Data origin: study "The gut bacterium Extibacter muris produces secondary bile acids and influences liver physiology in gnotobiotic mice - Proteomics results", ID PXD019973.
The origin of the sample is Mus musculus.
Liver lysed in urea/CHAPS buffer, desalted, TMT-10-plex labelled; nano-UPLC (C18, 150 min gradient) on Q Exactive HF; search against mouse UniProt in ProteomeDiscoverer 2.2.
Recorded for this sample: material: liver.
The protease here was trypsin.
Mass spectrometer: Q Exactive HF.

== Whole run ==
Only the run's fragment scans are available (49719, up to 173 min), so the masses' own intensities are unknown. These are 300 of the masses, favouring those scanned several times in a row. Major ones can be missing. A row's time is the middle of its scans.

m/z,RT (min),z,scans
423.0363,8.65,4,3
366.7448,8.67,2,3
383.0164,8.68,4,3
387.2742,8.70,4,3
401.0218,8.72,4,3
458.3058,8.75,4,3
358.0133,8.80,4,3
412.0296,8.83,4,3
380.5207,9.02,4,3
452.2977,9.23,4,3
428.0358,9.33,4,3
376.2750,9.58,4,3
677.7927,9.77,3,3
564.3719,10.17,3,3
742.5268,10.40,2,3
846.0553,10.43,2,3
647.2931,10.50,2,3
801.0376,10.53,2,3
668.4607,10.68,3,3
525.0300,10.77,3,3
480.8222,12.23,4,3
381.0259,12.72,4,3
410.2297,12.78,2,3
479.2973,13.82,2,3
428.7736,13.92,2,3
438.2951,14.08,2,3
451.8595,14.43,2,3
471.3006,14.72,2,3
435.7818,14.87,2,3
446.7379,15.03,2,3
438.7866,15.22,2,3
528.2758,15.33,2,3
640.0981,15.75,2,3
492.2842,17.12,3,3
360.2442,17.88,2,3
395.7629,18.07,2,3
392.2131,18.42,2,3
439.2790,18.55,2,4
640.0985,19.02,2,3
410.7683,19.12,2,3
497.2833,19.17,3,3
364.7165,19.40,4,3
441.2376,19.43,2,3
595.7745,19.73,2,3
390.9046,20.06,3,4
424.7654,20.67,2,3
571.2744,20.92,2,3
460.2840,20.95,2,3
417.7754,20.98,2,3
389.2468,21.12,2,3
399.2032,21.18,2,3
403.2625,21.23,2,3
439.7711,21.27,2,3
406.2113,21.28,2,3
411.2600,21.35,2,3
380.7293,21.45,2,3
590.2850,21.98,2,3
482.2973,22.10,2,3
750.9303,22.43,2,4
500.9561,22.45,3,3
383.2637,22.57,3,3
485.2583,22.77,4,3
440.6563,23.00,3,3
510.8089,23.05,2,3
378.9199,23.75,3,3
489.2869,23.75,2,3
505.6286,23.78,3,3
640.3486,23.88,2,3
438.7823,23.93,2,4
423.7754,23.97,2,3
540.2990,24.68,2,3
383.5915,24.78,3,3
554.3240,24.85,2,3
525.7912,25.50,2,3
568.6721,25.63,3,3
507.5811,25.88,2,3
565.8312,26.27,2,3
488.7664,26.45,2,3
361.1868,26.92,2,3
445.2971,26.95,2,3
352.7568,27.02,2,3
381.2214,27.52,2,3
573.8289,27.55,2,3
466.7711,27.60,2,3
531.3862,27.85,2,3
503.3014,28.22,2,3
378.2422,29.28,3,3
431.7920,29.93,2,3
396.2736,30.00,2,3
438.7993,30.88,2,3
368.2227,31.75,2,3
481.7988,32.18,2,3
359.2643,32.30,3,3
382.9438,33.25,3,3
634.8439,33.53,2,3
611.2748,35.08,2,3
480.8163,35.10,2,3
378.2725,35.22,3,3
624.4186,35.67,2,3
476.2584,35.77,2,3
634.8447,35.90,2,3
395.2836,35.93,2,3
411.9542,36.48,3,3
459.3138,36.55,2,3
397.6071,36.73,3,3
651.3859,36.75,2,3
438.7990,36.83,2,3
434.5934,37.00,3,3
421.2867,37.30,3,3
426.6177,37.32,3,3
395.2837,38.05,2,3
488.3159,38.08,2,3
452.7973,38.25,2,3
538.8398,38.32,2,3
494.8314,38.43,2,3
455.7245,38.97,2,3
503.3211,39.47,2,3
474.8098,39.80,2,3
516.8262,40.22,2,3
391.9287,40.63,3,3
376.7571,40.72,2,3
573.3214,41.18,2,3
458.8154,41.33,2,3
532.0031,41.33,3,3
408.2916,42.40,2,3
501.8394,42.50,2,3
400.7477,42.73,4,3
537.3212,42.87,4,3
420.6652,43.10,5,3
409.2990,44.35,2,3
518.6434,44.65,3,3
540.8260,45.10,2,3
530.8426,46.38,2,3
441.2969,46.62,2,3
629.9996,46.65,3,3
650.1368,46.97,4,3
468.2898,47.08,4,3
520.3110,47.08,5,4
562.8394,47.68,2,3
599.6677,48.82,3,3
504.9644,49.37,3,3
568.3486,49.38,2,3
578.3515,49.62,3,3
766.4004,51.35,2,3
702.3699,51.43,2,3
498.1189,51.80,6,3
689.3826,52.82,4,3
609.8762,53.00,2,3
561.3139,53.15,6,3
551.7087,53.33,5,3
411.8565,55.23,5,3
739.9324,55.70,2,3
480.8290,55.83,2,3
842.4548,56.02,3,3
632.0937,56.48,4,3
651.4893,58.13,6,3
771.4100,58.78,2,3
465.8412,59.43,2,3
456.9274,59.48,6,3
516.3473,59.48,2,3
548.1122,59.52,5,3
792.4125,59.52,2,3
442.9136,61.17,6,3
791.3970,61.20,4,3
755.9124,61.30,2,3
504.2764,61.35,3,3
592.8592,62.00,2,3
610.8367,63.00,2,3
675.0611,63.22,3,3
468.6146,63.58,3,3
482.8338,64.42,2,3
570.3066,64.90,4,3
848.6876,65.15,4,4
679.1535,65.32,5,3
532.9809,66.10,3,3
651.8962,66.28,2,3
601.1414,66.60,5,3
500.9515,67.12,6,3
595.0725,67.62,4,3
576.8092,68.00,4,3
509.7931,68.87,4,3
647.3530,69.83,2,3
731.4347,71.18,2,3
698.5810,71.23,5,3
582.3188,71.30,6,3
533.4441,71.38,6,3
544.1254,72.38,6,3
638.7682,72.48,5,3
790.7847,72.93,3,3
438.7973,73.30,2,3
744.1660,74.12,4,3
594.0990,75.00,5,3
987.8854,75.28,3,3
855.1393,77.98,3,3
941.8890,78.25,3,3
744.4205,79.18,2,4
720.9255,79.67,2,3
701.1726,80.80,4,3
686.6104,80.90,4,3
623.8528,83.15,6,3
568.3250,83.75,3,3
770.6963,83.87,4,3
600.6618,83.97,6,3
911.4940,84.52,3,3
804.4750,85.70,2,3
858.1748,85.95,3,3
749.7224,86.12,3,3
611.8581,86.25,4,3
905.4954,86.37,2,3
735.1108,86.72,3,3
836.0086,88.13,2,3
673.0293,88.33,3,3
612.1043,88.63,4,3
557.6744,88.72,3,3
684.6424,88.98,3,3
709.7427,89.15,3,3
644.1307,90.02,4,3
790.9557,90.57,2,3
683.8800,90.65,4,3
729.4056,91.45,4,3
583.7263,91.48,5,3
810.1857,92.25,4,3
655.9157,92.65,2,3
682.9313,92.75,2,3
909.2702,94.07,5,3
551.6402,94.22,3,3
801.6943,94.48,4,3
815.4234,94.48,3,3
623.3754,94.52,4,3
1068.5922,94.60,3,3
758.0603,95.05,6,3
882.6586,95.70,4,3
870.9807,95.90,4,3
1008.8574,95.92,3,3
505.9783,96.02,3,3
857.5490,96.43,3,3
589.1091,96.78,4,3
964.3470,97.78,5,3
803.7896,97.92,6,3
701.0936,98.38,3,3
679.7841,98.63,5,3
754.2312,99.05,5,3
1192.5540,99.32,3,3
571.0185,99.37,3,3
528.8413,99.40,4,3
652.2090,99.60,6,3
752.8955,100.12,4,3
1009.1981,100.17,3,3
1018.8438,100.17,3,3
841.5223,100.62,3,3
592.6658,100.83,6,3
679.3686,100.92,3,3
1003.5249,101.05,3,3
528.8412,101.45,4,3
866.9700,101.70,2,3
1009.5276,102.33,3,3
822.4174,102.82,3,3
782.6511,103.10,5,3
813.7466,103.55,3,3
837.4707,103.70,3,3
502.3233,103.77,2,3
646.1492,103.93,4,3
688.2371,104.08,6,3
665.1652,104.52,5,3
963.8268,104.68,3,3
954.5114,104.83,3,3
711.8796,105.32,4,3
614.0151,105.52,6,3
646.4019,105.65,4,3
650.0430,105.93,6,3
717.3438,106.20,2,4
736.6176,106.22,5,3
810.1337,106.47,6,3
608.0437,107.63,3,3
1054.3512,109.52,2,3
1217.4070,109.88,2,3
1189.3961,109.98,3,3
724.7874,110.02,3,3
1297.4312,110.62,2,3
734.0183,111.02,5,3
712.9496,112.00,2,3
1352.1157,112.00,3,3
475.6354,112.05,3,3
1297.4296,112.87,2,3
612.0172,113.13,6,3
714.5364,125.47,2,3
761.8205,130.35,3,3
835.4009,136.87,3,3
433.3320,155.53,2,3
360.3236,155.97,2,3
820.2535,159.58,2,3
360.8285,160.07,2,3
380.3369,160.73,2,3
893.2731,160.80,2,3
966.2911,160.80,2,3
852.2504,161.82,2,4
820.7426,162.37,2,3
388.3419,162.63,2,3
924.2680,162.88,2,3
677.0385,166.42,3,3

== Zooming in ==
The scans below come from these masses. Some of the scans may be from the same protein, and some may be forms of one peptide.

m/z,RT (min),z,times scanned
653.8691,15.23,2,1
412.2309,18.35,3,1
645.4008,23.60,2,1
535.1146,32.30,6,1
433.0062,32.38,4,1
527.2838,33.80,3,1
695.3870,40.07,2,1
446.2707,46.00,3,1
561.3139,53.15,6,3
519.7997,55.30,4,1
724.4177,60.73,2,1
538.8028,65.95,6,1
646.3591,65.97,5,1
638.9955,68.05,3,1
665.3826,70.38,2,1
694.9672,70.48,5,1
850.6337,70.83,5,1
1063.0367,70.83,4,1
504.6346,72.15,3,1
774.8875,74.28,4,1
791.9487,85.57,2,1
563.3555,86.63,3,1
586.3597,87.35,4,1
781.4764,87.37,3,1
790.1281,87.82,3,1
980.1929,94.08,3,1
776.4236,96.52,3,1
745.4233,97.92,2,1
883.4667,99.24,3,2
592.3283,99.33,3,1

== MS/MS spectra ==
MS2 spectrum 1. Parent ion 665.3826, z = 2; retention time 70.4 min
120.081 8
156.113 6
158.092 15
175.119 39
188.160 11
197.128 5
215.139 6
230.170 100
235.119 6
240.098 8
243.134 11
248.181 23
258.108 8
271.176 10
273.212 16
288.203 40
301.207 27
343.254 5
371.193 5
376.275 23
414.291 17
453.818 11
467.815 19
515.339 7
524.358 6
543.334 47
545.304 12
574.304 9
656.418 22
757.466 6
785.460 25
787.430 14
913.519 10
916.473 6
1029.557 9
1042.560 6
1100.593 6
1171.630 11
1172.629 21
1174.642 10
Proposed sequence: (+229.16)-ALELEQELR (prob. 99%)
Explained peaks:
mz,ion
158.092,y1-NH3+
175.119,y1+
215.139,int(LE-CO)
230.170,tag ion
240.098,int(EQ-H2O)
243.134,int(LE)
258.108,int(EQ)
271.176,y2-NH3+
273.212,a1+
288.203,y2+
301.207,b1+
371.193,int(LEQ)
414.291,b2+
515.339,a3+
543.334,b3+
545.304,y4+
656.418,b4+
757.466,a5+
785.460,b5+
787.430,y6+
913.519,b6+
916.473,y7+
1029.557,y8+
1042.560,b7+

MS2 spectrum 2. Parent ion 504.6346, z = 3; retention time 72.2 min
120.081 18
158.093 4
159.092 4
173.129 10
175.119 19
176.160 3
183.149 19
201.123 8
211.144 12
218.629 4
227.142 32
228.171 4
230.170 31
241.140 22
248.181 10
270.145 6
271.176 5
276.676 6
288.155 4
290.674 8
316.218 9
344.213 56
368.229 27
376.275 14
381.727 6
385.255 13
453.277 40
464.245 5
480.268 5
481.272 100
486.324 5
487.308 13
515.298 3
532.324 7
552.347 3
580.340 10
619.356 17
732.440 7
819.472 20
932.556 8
Proposed sequence: (+229.16)-NHVLSLSFPIR (prob. 99%)
Explained peaks:
mz,ion
120.081,F immonium
158.093,y1-NH3+
173.129,int(LS-CO)
175.119,y1+
183.149,int(PI-CO)
201.123,int(LS)
211.144,int(PI)
230.170,tag ion
241.140,b2++
270.145,int(SLS-H2O)
271.176,y2-NH3+
288.155,int(SLS)
290.674,b3++
316.218,a1+
344.213,b1+
368.229,y3-NH3+
381.727,b5-H2O++
385.255,y3+
453.277,a2+
464.245,b2-NH3+
481.272,b2+
515.298,y4-NH3+
532.324,y4+
552.347,a3+
580.340,b3+
619.356,y5+
732.440,y6+
819.472,y7+
932.556,y8+

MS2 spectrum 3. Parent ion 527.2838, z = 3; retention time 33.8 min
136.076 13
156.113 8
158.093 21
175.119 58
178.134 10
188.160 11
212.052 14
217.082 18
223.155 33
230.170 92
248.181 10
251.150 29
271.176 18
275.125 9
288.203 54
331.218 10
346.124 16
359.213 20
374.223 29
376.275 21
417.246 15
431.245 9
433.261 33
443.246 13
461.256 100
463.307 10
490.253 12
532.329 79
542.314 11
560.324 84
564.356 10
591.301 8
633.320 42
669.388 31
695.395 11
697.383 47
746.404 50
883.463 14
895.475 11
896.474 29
Proposed sequence: (+229.16)-GSSVHHLSEELR (prob. 99%)
Explained peaks:
mz,ion
158.093,y1-NH3+
175.119,y1+
217.082,int(SE)
223.155,int(HL-CO)
230.170,tag ion
251.150,int(HL)
271.176,y2-NH3+
275.125,int(HH)
288.203,y2+
346.124,int(SEE)
374.223,b2+
417.246,y3+
433.261,a3+
443.246,b3-H2O+
461.256,b3+
532.329,a4+
542.314,b4-H2O+
560.324,b4+
633.320,y5+
669.388,a5+
697.383,b5+
746.404,y6+
883.463,y7+

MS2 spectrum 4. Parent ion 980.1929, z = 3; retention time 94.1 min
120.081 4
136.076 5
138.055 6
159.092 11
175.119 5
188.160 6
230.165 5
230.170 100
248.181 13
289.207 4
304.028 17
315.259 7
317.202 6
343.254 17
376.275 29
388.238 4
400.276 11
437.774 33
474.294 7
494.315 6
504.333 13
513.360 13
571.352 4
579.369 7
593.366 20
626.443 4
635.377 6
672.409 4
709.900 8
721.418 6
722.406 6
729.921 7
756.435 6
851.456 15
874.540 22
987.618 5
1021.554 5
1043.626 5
Proposed sequence: (+229.16)-AK(+229.16)TDLPTWSAAMDAGLESMQK(+229.16) (prob. 99%)
Explained peaks:
mz,ion
159.092,W immonium
230.170,tag ion
376.275,y1+
437.774,b4++
494.315,b5++
504.333,y2+
593.366,b7++
635.377,y3+
722.406,y4+
729.921,b9++
756.435,b10-H2O++
851.456,y5+
874.540,b4+
987.618,b5+
1021.554,y7+

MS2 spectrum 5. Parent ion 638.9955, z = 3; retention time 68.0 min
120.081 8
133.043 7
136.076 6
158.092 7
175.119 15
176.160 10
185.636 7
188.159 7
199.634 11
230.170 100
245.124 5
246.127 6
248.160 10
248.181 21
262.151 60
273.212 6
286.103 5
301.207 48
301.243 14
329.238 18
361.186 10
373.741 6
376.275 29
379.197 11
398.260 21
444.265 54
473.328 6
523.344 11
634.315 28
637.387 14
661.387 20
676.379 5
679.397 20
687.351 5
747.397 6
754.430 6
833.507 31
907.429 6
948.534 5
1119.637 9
Proposed sequence: (+229.16)-APPPSLTDC(+57.02)IGTVDSR (prob. 99%)
Explained peaks:
mz,ion
133.043,C(cam) immonium
158.092,y1-NH3+
175.119,y1+
230.170,tag ion
245.124,y2-NH3+
262.151,y2+
273.212,a1+
301.207,b1+
379.197,int(PPPS)
398.260,b2+
634.315,y6+
661.387,b5-H2O+
679.397,b5+
747.397,y7+
907.429,y8+

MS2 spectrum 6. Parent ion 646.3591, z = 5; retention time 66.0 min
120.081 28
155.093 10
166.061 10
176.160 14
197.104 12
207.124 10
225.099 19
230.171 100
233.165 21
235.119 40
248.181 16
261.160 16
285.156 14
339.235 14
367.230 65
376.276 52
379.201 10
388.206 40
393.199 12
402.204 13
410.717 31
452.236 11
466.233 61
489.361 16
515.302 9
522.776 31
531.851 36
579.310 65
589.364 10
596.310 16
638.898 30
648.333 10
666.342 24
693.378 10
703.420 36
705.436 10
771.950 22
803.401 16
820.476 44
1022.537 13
Proposed sequence: (+229.16)-HPDSHQLFIGNLPHEVDK(+229.16)SELK(+229.16) (prob. 99%)
Explained peaks:
mz,ion
120.081,F immonium
197.104,int(SH-CO)
207.124,int(PH-CO)
225.099,int(SH)
230.171,tag ion
233.165,int(LF-CO)
235.119,int(PH)
261.160,int(LF)
285.156,int(IGN)
339.235,a1+
367.230,b1+
376.276,y1+
393.199,b5-H2O++
402.204,b5++
466.233,b6++
489.361,y2+
522.776,b7++
531.851,y5++
579.310,b3+
589.364,y6++
596.310,b8++
638.898,y7++
648.333,b4-H2O+
666.342,b4+
703.420,y8++
705.436,y4+
771.950,y9++
803.401,b5+
820.476,y10++

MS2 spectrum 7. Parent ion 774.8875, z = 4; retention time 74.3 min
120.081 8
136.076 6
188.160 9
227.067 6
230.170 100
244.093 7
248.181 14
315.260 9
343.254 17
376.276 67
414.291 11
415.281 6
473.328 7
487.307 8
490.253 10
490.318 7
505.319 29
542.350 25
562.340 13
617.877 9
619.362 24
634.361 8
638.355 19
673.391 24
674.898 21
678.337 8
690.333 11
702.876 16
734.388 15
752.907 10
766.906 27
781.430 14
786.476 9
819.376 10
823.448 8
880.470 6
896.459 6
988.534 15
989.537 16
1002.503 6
Proposed sequence: (+229.16)-MEAEEVK(+229.16)EQINEDTEEDGGEK(+229.16) (prob. 99%)
Explained peaks:
mz,ion
230.170,tag ion
244.093,int(NE)
376.276,y1+
487.307,y2-H2O+
490.253,b2+
505.319,y2+
562.340,y3+
619.362,y4+
638.355,b7++
690.333,b4+
702.876,b8++
734.388,y5+
766.906,b9++
819.376,b5+
823.448,b10++
880.470,b11++
1002.503,b13++
Probable co-eluting peptide: (+229.16)-LAQMISDHNDADFEEK(+229.16) [z=3] - b2+ 414.291, b3+ 542.350, y3+ 634.361, b4+ 673.391, y4+ 781.430, b5+ 786.476, y5+ 896.459, b7+ 988.534

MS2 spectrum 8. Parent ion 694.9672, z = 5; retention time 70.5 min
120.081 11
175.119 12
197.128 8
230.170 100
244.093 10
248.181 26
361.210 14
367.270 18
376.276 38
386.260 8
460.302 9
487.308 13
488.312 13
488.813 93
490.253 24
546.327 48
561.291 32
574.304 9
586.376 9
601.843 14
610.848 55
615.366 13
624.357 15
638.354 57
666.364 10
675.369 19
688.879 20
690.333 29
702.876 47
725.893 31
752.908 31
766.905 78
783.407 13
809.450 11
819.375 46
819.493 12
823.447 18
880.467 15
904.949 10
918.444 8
Proposed sequence: (+229.16)-M(+15.99)EAEEVK(+229.16)EQINEDTEEDGGEK(+229.16)K(+229.16) at M+1 (prob. 85%) / something unlisted (prob. 15%)
Explained peaks:
mz,ion
230.170,tag ion
244.093,int(GGE)
367.270,y2++
376.276,y1+
460.302,y4++
488.813,y5++
546.327,y6++
586.376,int(EVK(+229.16))
601.843,y7-H2O++
610.848,y7++
615.366,int(K(+229.16)EQ)
666.364,y8-H2O++
675.369,y8++
725.893,y9++
783.407,y10++
904.949,y12++

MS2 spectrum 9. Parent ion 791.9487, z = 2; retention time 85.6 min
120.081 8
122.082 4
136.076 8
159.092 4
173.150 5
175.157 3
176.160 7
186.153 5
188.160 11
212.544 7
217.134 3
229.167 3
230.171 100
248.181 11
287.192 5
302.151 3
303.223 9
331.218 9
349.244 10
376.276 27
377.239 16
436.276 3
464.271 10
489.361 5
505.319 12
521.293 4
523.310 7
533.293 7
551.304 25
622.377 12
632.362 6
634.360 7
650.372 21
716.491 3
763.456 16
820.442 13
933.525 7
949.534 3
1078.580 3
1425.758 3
Proposed sequence: (+229.16)-FSSVLWEEK(+229.16) (prob. 99%)
Explained peaks:
mz,ion
120.081,F immonium
159.092,W immonium
230.171,tag ion
349.244,a1+
376.276,y1+
377.239,b1+
436.276,a2+
464.271,b2+
505.319,y2+
523.310,a3+
533.293,b3-H2O+
551.304,b3+
622.377,a4+
632.362,b4-H2O+
634.360,y3+
650.372,b4+
763.456,b5+
820.442,y4+
933.525,y5+
949.534,b6+
1078.580,b7+

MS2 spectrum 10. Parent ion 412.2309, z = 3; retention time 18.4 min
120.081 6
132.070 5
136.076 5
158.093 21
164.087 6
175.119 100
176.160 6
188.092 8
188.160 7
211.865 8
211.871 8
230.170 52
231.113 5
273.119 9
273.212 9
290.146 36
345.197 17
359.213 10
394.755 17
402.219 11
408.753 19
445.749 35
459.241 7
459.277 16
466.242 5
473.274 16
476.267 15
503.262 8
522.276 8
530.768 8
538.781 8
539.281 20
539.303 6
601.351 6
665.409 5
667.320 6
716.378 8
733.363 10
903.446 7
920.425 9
Proposed sequence: (+229.16)-DGGK(+229.16)EDR (prob. 99%)
Explained peaks:
mz,ion
158.093,y1-NH3+
175.119,y1+
230.170,tag ion
273.119,y2-NH3+
290.146,y2+
345.197,b1+
402.219,b2+
408.753,b4++
445.749,y6++
459.241,b3+
473.274,b5++
522.276,b6-NH3++
601.351,int(GGK(+229.16)E)

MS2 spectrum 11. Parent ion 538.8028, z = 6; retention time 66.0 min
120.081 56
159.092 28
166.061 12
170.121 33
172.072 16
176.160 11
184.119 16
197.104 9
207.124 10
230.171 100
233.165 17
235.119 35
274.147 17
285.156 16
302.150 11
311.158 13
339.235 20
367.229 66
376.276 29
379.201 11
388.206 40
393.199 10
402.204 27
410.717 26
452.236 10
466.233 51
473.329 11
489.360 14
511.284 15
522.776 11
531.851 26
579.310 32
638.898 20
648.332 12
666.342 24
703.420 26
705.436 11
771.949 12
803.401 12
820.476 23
The same neutral mass as scan 6, in a different charge state and at about the same time. Recurring here: scan 6's y1+, y2+, y4+, y5++, y7++, y8++, y9++ and y10++.
Proposed sequence: (+229.16)-HPDSHQLFIGNLPHEVDK(+229.16)SELK(+229.16) (prob. 99%)
Explained peaks:
mz,ion
120.081,F immonium
172.072,int(GN)
184.119,b1++
207.124,int(PH-CO)
230.171,tag ion
235.119,int(PH)
285.156,int(IGN)
311.158,b6+++
339.235,a1+
367.229,b1+
376.276,y1+
393.199,b5-H2O++
402.204,b5++
466.233,b6++
489.360,y2+
522.776,b7++
531.851,y5++
579.310,b3+
638.898,y7++
648.332,b4-H2O+
666.342,b4+
703.420,y8++
705.436,y4+
771.949,y9++
803.401,b5+
820.476,y10++

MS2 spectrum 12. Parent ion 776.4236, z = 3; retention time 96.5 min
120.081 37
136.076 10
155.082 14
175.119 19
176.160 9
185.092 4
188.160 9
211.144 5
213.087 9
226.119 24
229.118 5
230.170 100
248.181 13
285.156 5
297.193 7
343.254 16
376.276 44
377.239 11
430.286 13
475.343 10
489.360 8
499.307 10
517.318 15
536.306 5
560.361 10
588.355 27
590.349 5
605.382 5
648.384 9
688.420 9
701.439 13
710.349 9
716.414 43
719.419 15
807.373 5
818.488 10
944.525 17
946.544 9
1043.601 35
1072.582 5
Proposed sequence: (+229.16)-ISSAQLDQPDPGAVAAAAIFR (prob. 99%)
Explained peaks:
mz,ion
120.081,F immonium
155.082,int(PG)
175.119,y1+
185.092,int(PD-CO)
213.087,int(PD)
226.119,int(QP)
229.118,int(LD)
230.170,tag ion
285.156,int(AAAA)
343.254,b1+
430.286,b2+
499.307,b3-H2O+
517.318,b3+
560.361,a4+
588.355,b4+
648.384,y6+
688.420,a5+
716.414,b5+
719.419,y7+
818.488,y8+
944.525,b7+
946.544,y10+
1043.601,y11+
1072.582,b8+

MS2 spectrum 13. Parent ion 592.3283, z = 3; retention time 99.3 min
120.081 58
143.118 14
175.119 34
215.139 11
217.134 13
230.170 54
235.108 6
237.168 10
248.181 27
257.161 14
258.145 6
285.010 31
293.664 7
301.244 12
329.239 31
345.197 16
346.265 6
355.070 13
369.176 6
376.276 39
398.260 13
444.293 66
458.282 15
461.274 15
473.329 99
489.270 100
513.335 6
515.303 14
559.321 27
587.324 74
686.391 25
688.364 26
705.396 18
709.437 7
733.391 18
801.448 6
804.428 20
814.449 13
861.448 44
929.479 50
Proposed sequence: (+229.16)-VC(+57.02)PFAGILEN(+0.98)GIVR (prob. 99%)
Explained peaks:
mz,ion
120.081,F immonium
175.119,y1+
230.170,tag ion
257.161,y2-NH3+
301.244,a1+
329.239,b1+
444.293,y4+
461.274,a2+
489.270,b2+
559.321,y5+
688.364,y6+
705.396,a4+
733.391,b4+
801.448,y7+
804.428,b5+
861.448,b6+

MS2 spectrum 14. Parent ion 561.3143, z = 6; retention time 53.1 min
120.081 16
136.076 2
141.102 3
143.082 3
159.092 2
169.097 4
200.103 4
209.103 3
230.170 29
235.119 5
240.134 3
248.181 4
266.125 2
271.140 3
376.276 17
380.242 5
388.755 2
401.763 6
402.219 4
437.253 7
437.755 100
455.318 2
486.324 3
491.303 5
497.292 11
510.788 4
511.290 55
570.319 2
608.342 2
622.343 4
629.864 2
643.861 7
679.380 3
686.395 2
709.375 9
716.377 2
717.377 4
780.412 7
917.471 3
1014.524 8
Proposed sequence: (+229.16)-GDK(+229.16)DFPPAAAQVAHQK(+229.16)PHASMDK(+229.16) (prob. 99%)
Explained peaks:
mz,ion
120.081,F immonium
141.102,int(PA-CO)
143.082,int(AA)
169.097,int(PA)
200.103,int(AQ)
209.103,int(AH)
230.170,tag ion
235.119,int(PH)
240.134,int(PAA)
266.125,int(HQ)
271.140,int(AAQ)
376.276,y1+
380.242,b3++
402.219,b2+
437.755,b4++
455.318,int(K(+229.16)P)
486.324,int(QK(+229.16))
491.303,y2+
511.290,b5++
608.342,b7++
622.343,y3+
643.861,b8++
679.380,b9++
686.395,y8++
709.375,y4+
780.412,y5+
917.471,y6+
1014.524,y7+

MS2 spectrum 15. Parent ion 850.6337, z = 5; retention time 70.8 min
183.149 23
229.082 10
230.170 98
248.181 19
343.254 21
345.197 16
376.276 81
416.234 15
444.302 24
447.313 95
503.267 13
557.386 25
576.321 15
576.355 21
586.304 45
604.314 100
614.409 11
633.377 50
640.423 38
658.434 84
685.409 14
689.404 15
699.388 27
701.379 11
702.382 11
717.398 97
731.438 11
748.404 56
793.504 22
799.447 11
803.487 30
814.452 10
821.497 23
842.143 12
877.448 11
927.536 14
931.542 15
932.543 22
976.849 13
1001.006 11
Proposed sequence: (+229.16)-DASTIPIPETK(+229.16)PEDVK(+229.16)DEC(+57.02)NMENAEN(+0.98)GEAK(+229.16) (prob. 90%)
Explained peaks:
mz,ion
230.170,tag ion
345.197,b1+
376.276,y1+
416.234,b2+
447.313,y2+
503.267,b3+
576.321,a4+
576.355,y3+
586.304,b4-H2O+
604.314,b4+
633.377,y4+
685.409,int(PETK(+229.16))
689.404,a5+
699.388,b5-H2O+
717.398,b5+
748.404,y5+
814.452,b6+
842.143,b17+++
877.448,y6+
927.536,b7+

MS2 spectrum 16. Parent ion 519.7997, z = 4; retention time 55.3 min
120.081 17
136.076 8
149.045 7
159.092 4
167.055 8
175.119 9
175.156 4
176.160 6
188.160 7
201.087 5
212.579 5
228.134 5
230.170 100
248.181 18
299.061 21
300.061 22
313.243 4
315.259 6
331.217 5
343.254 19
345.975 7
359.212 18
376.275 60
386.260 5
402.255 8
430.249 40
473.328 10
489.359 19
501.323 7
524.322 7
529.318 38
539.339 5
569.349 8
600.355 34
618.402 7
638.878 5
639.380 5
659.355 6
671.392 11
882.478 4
Proposed sequence: (+229.16)-EAVAAEAK(+229.16)DDELK(+229.16) (prob. 99%)
Explained peaks:
mz,ion
201.087,int(AE)
230.170,tag ion
331.217,a1+
359.212,b1+
376.275,y1+
402.255,a2+
430.249,b2+
489.359,y2+
501.323,a3+
529.318,b3+
600.355,b4+
618.402,y3+
638.878,y7++
639.380,y7++ 13C
659.355,int(AK(+229.16)DD)
671.392,b5+

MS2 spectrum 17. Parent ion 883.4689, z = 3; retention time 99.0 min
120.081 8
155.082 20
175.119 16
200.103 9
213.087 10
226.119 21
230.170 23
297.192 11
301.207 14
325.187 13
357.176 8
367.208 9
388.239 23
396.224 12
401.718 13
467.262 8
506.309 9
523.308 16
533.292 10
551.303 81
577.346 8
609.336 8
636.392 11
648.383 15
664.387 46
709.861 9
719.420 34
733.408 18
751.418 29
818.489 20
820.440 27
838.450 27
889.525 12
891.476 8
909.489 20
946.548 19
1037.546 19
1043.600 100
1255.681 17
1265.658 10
Against scan 12, the neutral mass is about 321.14 Da heavier. Recurring here: scan 12's y1+, y6+, y7+, y8+, y10+ and y11+. Shifted by that mass: that scan's b1+ to 664.387 (b4+ here), b2+ to 751.418 (b5+ here), b3+ to 838.450 (b6+ here), b4+ to 909.489 (b7+ here), b5+ to 1037.546 (b8+ here).
Proposed sequence: (+229.16)-ASYISSAQLDQPDPGAVAAAAIFR (prob. 99%)
Explained peaks:
mz,ion
120.081,F immonium
155.082,int(PG)
175.119,y1+
200.103,int(AQ)
213.087,int(PD)
226.119,int(QP)
230.170,tag ion
301.207,b1+
325.187,int(PGAV)
357.176,int(QLD)
388.239,b2+
396.224,int(PGAVA)
467.262,int(PGAVAA)
506.309,y4+
523.308,a3+
533.292,b3-H2O+
551.303,b3+
577.346,y5+
636.392,a4+
648.383,y6+
664.387,b4+
719.420,y7+
733.408,b5-H2O+
751.418,b5+
818.489,y8+
820.440,b6-H2O+
838.450,b6+
889.525,y9+
891.476,b7-H2O+
909.489,b7+
946.548,y10+
1037.546,b8+
1043.600,y11+
1255.681,y13+
1265.658,b10+

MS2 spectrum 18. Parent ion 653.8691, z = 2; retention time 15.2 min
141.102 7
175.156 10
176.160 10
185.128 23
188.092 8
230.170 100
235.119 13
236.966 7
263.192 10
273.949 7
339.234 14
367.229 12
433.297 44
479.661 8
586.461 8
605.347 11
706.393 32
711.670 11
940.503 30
Proposed sequence: (+229.16)-HPHTGDGK(+229.16) (prob. 98%)
Explained peaks:
mz,ion
230.170,tag ion
339.234,a1+
367.229,b1+
433.297,y2+
605.347,y4+
706.393,y5+
940.503,y7+

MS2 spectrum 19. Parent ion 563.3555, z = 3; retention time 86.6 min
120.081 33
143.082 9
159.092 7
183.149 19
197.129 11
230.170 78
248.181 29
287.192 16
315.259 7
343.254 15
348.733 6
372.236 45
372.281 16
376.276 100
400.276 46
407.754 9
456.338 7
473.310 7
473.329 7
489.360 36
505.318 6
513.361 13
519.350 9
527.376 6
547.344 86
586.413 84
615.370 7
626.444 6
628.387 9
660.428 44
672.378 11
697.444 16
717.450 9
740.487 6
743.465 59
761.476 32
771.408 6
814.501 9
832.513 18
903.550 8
Proposed sequence: (+229.16)-GLFLTAAAQPLK(+229.16) (prob. 99%)
Explained peaks:
mz,ion
120.081,F immonium
143.082,int(AA)
230.170,tag ion
287.192,b1+
372.281,a2+
376.276,y1+
400.276,b2+
489.360,y2+
519.350,a3+
547.344,b3+
586.413,y3+
660.428,b4+
697.444,y4-NH3+
743.465,b5-H2O+
761.476,b5+
814.501,b6-H2O+
832.513,b6+
903.550,b7+

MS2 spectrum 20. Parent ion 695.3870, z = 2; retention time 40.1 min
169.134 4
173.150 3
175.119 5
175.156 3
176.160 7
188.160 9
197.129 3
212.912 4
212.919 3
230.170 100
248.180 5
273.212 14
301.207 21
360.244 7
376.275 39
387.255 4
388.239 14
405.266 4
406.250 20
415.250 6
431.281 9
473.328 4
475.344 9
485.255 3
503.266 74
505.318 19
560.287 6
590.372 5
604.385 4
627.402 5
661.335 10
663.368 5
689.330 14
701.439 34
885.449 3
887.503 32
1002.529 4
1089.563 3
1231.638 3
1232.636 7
Proposed sequence: (+229.16)-ASN(+0.98)GEPVEK(+229.16) (prob. 99%)
Explained peaks:
mz,ion
169.134,int(PV-CO)
197.129,int(PV)
230.170,tag ion
273.212,a1+
301.207,b1+
360.244,a2+
376.275,y1+
388.239,b2+
485.255,b3-H2O+
503.266,b3+
505.318,y2+
560.287,b4+
604.385,y3+
661.335,a5+
689.330,b5+
701.439,y4+
885.449,b7+
887.503,y6+
1002.529,y7+
1089.563,y8+

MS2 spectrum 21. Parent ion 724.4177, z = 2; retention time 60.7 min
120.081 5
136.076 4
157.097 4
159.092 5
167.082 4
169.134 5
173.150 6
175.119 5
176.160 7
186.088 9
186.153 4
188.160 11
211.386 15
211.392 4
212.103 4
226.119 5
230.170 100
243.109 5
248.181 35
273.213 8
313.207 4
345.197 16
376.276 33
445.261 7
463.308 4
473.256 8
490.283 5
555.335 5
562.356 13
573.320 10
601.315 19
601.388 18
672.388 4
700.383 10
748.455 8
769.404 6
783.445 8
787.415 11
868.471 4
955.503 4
Proposed sequence: (+229.16)-DQQVSVWK(+229.16) (prob. 99%)
Explained peaks:
mz,ion
159.092,W immonium
230.170,tag ion
345.197,b1+
376.276,y1+
445.261,a2+
473.256,b2+
562.356,y2+
573.320,a3+
601.315,b3+
672.388,a4+
700.383,b4+
748.455,y4+
769.404,b5-H2O+
787.415,b5+
868.471,b6-H2O+

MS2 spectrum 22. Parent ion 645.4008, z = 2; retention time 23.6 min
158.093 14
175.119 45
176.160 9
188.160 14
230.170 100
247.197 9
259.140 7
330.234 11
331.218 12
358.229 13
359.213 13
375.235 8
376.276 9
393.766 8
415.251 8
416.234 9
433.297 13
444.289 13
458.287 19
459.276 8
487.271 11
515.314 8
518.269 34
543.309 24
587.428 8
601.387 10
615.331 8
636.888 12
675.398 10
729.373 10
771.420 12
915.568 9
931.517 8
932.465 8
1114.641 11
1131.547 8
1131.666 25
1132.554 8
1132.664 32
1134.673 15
Proposed sequence: (+229.16)-K(+229.16)AQEVTR (prob. 85%) / something unlisted (prob. 15%)
Explained peaks:
mz,ion
158.093,y1-NH3+
175.119,y1+
230.170,tag ion
259.140,y2-NH3+
375.235,y3+
458.287,b4++
587.428,b1+
636.888,precursor-NH3++
915.568,b4+

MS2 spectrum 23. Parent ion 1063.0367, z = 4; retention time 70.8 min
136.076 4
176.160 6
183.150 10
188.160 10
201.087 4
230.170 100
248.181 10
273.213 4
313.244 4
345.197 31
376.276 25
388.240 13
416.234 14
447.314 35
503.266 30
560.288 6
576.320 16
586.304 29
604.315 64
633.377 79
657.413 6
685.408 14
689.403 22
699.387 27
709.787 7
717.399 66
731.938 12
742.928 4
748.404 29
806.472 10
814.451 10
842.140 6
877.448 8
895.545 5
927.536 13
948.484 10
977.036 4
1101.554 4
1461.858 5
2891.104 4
Same neutral mass as scan 15, at another charge and at about the same time. The peaks in common include that scan's b6+, b7+, b17+++, y1+, y2+, y4+, y5+ and y6+.
Proposed sequence: (+229.16)-DASTIPIPETK(+229.16)PEDVK(+229.16)DEC(+57.02)NMENAEN(+0.98)GEAK(+229.16) (prob. 99%)
Explained peaks:
mz,ion
201.087,int(AE)
230.170,tag ion
345.197,b1+
376.276,y1+
388.240,a2+
416.234,b2+
447.314,y2+
503.266,b3+
576.320,a4+
586.304,b4-H2O+
604.315,b4+
633.377,y4+
685.408,int(PETK(+229.16))
689.403,a5+
699.387,b5-H2O+
717.399,b5+
748.404,y5+
806.472,b11++
814.451,b6+
842.140,b17+++
877.448,y6+
895.545,int(PIPETK(+229.16))
927.536,b7+
948.484,y7+
977.036,b14++

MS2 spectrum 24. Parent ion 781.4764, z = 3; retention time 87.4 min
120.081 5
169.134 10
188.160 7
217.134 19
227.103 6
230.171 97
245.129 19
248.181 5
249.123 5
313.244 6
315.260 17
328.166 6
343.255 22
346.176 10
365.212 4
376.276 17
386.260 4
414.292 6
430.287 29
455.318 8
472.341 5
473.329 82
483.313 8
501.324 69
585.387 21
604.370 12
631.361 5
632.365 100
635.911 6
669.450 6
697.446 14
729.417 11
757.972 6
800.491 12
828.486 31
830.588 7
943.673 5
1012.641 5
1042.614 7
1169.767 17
Proposed sequence: (+229.16)-LSAMPVPFTPELK(+229.16)PK(+229.16) (prob. 99%)
Explained peaks:
mz,ion
120.081,F immonium
217.134,int(PF-CO)
227.103,int(PE)
230.171,tag ion
245.129,int(PF)
249.123,int(FT)
315.260,a1+
328.166,int(PFT-H2O)
343.255,b1+
346.176,int(PFT)
376.276,y1+
430.287,b2+
455.318,y2-H2O+
472.341,y4++
473.329,y2+
483.313,b3-H2O+
501.324,b3+
585.387,y6++
604.370,a4+
632.365,b4+
635.911,y7++
697.446,int(PELK(+229.16))
729.417,b5+
757.972,y9++
800.491,a6+
828.486,b6+
830.588,y3+
943.673,y4+
1169.767,y6+

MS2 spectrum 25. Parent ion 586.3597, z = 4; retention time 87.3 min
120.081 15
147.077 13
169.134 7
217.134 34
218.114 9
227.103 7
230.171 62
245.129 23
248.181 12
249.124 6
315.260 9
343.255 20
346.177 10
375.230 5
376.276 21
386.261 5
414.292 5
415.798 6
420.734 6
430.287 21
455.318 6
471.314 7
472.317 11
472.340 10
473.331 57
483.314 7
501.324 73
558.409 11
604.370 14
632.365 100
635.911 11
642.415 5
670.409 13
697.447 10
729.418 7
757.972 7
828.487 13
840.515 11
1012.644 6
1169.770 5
The same neutral mass as scan 24, at another charge and at about the same time. The peaks in common include scan 24's b5+, b6+, y1+, y2+, y4++, y6+, y7++ and y9++.
Proposed sequence: (+229.16)-LSAMPVPFTPELK(+229.16)PK(+229.16) (prob. 99%)
Explained peaks:
mz,ion
120.081,F immonium
217.134,int(PF-CO)
227.103,int(PE)
230.171,tag ion
245.129,int(PF)
249.124,int(FT)
315.260,a1+
343.255,b1+
346.177,int(PFT)
376.276,y1+
415.798,y3++
430.287,b2+
455.318,y2-H2O+
472.340,y4++
473.331,y2+
483.314,b3-H2O+
501.324,b3+
604.370,a4+
632.365,b4+
635.911,y7++
697.447,int(PELK(+229.16))
729.418,b5+
757.972,y9++
828.487,b6+
1169.770,y6+

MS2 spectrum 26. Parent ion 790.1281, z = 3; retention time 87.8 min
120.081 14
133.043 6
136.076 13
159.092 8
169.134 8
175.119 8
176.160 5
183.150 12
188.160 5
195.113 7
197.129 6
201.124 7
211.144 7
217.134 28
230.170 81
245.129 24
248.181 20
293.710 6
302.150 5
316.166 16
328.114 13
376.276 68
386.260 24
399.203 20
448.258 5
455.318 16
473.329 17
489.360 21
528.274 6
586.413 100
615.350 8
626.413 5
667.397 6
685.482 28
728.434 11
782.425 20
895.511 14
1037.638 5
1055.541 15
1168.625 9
Proposed sequence: IC(+57.02)PK(+229.16)PDDLPFATVVPLK(+229.16) (prob. 90%)
Explained peaks:
mz,ion
120.081,F immonium
133.043,C(cam) immonium
230.170,tag ion
293.710,y3++
316.166,int(PFA)
328.114,int(PDD)
376.276,y1+
489.360,y2+
528.274,b7++
586.413,y3+
615.350,int(C(+57.02)PK(+229.16))
667.397,int(PK(+229.16)PD)
685.482,y4+
728.434,b4+
782.425,int(PK(+229.16)PDD)
895.511,int(PK(+229.16)PDDL)
1055.541,b7+
1168.625,b8+

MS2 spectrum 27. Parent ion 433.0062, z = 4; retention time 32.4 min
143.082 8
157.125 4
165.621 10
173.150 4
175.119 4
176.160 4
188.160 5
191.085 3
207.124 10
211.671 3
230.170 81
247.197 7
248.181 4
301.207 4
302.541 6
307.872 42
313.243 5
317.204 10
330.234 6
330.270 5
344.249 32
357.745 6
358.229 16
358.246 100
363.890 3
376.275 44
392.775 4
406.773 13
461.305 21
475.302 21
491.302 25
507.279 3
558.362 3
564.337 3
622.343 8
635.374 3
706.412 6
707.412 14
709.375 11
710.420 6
Relative to scan 14, this peptide measures about 1633.85 Da lighter. The peaks in common include scan 14's y1+, y2+, y3+ and y4+.
Proposed sequence: (+229.16)-QK(+229.16)PHASMDK(+229.16) (prob. 99%)
Explained peaks:
mz,ion
230.170,tag ion
317.204,b4+++
330.234,a1+
358.229,b1+
358.246,b2++
376.275,y1+
406.773,b3++
475.302,b4++
491.302,y2+
622.343,y3+
709.375,y4+

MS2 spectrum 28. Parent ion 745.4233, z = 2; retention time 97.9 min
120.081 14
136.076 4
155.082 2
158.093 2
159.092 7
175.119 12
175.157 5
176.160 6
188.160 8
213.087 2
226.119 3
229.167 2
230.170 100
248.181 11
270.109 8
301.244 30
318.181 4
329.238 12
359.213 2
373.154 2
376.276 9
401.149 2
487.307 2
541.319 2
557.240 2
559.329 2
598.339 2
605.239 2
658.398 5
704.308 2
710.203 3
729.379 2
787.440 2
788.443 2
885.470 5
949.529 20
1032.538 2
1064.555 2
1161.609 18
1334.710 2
Proposed sequence: (+229.16)-VPDGMVGFIIGR (prob. 99%)
Explained peaks:
mz,ion
120.081,F immonium
158.093,y1-NH3+
175.119,y1+
230.170,tag ion
270.109,int(PDG)
301.244,a1+
318.181,int(GFI)
329.238,b1+
401.149,int(PDGM)
541.319,b3+
557.240,int(PDGMVG)
598.339,b4+
729.379,b5+
885.470,b7+
949.529,y9+
1032.538,b8+
1064.555,y10+
1161.609,y11+

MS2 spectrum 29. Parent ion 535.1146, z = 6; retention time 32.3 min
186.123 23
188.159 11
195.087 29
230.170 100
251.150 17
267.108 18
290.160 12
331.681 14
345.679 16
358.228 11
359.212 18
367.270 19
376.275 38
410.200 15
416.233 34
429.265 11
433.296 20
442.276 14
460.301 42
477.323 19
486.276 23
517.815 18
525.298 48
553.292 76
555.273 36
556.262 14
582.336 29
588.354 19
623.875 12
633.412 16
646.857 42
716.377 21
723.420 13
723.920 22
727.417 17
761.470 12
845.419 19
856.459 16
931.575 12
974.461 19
Proposed sequence: (+229.16)-EGHHEEGGK(+229.16)EDLHEEDGK(+229.16)EK(+229.16) (prob. 99%)
Explained peaks:
mz,ion
195.087,int(GH)
230.170,tag ion
251.150,int(LH)
267.108,int(HE)
345.679,b4++
359.212,b1+
376.275,y1+
410.200,b5++
416.233,b2+
460.301,y4++
517.815,y5++
525.298,a3+
553.292,b3+
555.273,b11+++
582.336,y6++
646.857,y7++

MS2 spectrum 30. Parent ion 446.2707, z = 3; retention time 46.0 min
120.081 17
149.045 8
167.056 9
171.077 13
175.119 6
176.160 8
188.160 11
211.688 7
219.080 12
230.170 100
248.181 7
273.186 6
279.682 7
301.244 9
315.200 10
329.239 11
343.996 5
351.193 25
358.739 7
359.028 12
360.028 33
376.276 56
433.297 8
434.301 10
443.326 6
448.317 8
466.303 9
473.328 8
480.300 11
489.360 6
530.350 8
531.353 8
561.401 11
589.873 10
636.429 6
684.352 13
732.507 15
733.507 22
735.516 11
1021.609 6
Proposed sequence: (+229.16)-AREDFIK(+229.16) (prob. 60%) / something unlisted (prob. 40%)
Explained peaks:
mz,ion
120.081,F immonium
230.170,tag ion
351.193,b4++
376.276,y1+
489.360,y2+
636.429,y3+
684.352,b4-NH3+

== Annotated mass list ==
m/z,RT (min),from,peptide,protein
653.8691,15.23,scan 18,(+229.16)-HPHTGDGK(+229.16),Dap
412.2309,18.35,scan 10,(+229.16)-DGGK(+229.16)EDR,Hmgn5
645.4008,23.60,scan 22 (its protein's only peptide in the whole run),(+229.16)-K(+229.16)AQEVTR,Thrsp (rests on one peptide)
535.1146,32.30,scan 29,(+229.16)-EGHHEEGGK(+229.16)EDLHEEDGK(+229.16)EK(+229.16),Hmgn5
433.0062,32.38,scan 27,(+229.16)-QK(+229.16)PHASMDK(+229.16),Dap
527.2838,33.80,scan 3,(+229.16)-GSSVHHLSEELR,Eppk1
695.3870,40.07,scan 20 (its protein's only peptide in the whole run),(+229.16)-ASN(+0.98)GEPVEK(+229.16),Mien1 (rests on one peptide)
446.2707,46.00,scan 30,(+229.16)-AREDFIK(+229.16) (uncertain),"Dhrs4, if the peptide is right"
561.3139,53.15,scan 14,(+229.16)-GDK(+229.16)DFPPAAAQVAHQK(+229.16)PHASMDK(+229.16),Dap
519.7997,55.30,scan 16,(+229.16)-EAVAAEAK(+229.16)DDELK(+229.16),Hmgn5
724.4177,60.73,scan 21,(+229.16)-DQQVSVWK(+229.16),Eppk1
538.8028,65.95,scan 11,(+229.16)-HPDSHQLFIGNLPHEVDK(+229.16)SELK(+229.16),G3bp1
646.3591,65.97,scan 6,(+229.16)-HPDSHQLFIGNLPHEVDK(+229.16)SELK(+229.16),G3bp1
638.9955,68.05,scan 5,(+229.16)-APPPSLTDC(+57.02)IGTVDSR,Chmp5
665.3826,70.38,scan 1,(+229.16)-ALELEQELR,Gpt
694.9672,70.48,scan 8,(+229.16)-M(+15.99)EAEEVK(+229.16)EQINEDTEEDGGEK(+229.16)K(+229.16) at M+1,Hmgn5
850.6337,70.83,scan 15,(+229.16)-DASTIPIPETK(+229.16)PEDVK(+229.16)DEC(+57.02)NMENAEN(+0.98)GEAK(+229.16),Hmgn5
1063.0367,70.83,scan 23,(+229.16)-DASTIPIPETK(+229.16)PEDVK(+229.16)DEC(+57.02)NMENAEN(+0.98)GEAK(+229.16),Hmgn5
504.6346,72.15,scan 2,(+229.16)-NHVLSLSFPIR,Glud1
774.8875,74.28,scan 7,(+229.16)-MEAEEVK(+229.16)EQINEDTEEDGGEK(+229.16),Hmgn5
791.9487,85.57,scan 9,(+229.16)-FSSVLWEEK(+229.16),Dhrs4
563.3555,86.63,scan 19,(+229.16)-GLFLTAAAQPLK(+229.16),Tkfc
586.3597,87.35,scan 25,(+229.16)-LSAMPVPFTPELK(+229.16)PK(+229.16),Hmgn5
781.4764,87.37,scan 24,(+229.16)-LSAMPVPFTPELK(+229.16)PK(+229.16),Hmgn5
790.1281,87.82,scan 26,IC(+57.02)PK(+229.16)PDDLPFATVVPLK(+229.16),Apoh
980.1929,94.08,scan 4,(+229.16)-AK(+229.16)TDLPTWSAAMDAGLESMQK(+229.16),Tkfc
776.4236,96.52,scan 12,(+229.16)-ISSAQLDQPDPGAVAAAAIFR,Tkfc
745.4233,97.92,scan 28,(+229.16)-VPDGMVGFIIGR,Fubp1
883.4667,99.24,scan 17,(+229.16)-ASYISSAQLDQPDPGAVAAAAIFR,Tkfc
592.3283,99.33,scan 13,(+229.16)-VC(+57.02)PFAGILEN(+0.98)GIVR,Apoh

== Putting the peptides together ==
- Scans 3 and 21: 2 peptides of Epiplakin (Eppk1, Q8R0W0). These scans cover residues 2429-2440 and 2641-2648 of its 6548 residues.
- Scans 4, 12, 17 and 19: 4 peptides of Triokinase/FMN cyclase (Tkfc, Q8VC30). These scans cover residues 452-484 and 544-567 of its 578 residues.
- Scans 7, 8, 10, 15, 16, 23, 24, 25 and 29: 7 peptides of High mobility group nucleosome-binding domain-containing protein 5 (Hmgn5, Q9JL35). These scans cover residues 21-35, 54-83, 92-126 and 336-362 of its 406 residues.
- Scans 13 and 26: 2 peptides of Beta-2-glycoprotein 1 (Apoh, Q01339). These scans cover residues 22-38 and 83-96 of its 345 residues.
- Scans 14, 18 and 27: 3 peptides of Death-associated protein 1 (Dap, Q91XC8). These scans cover residues 30-37 and 66-88 of its 102 residues.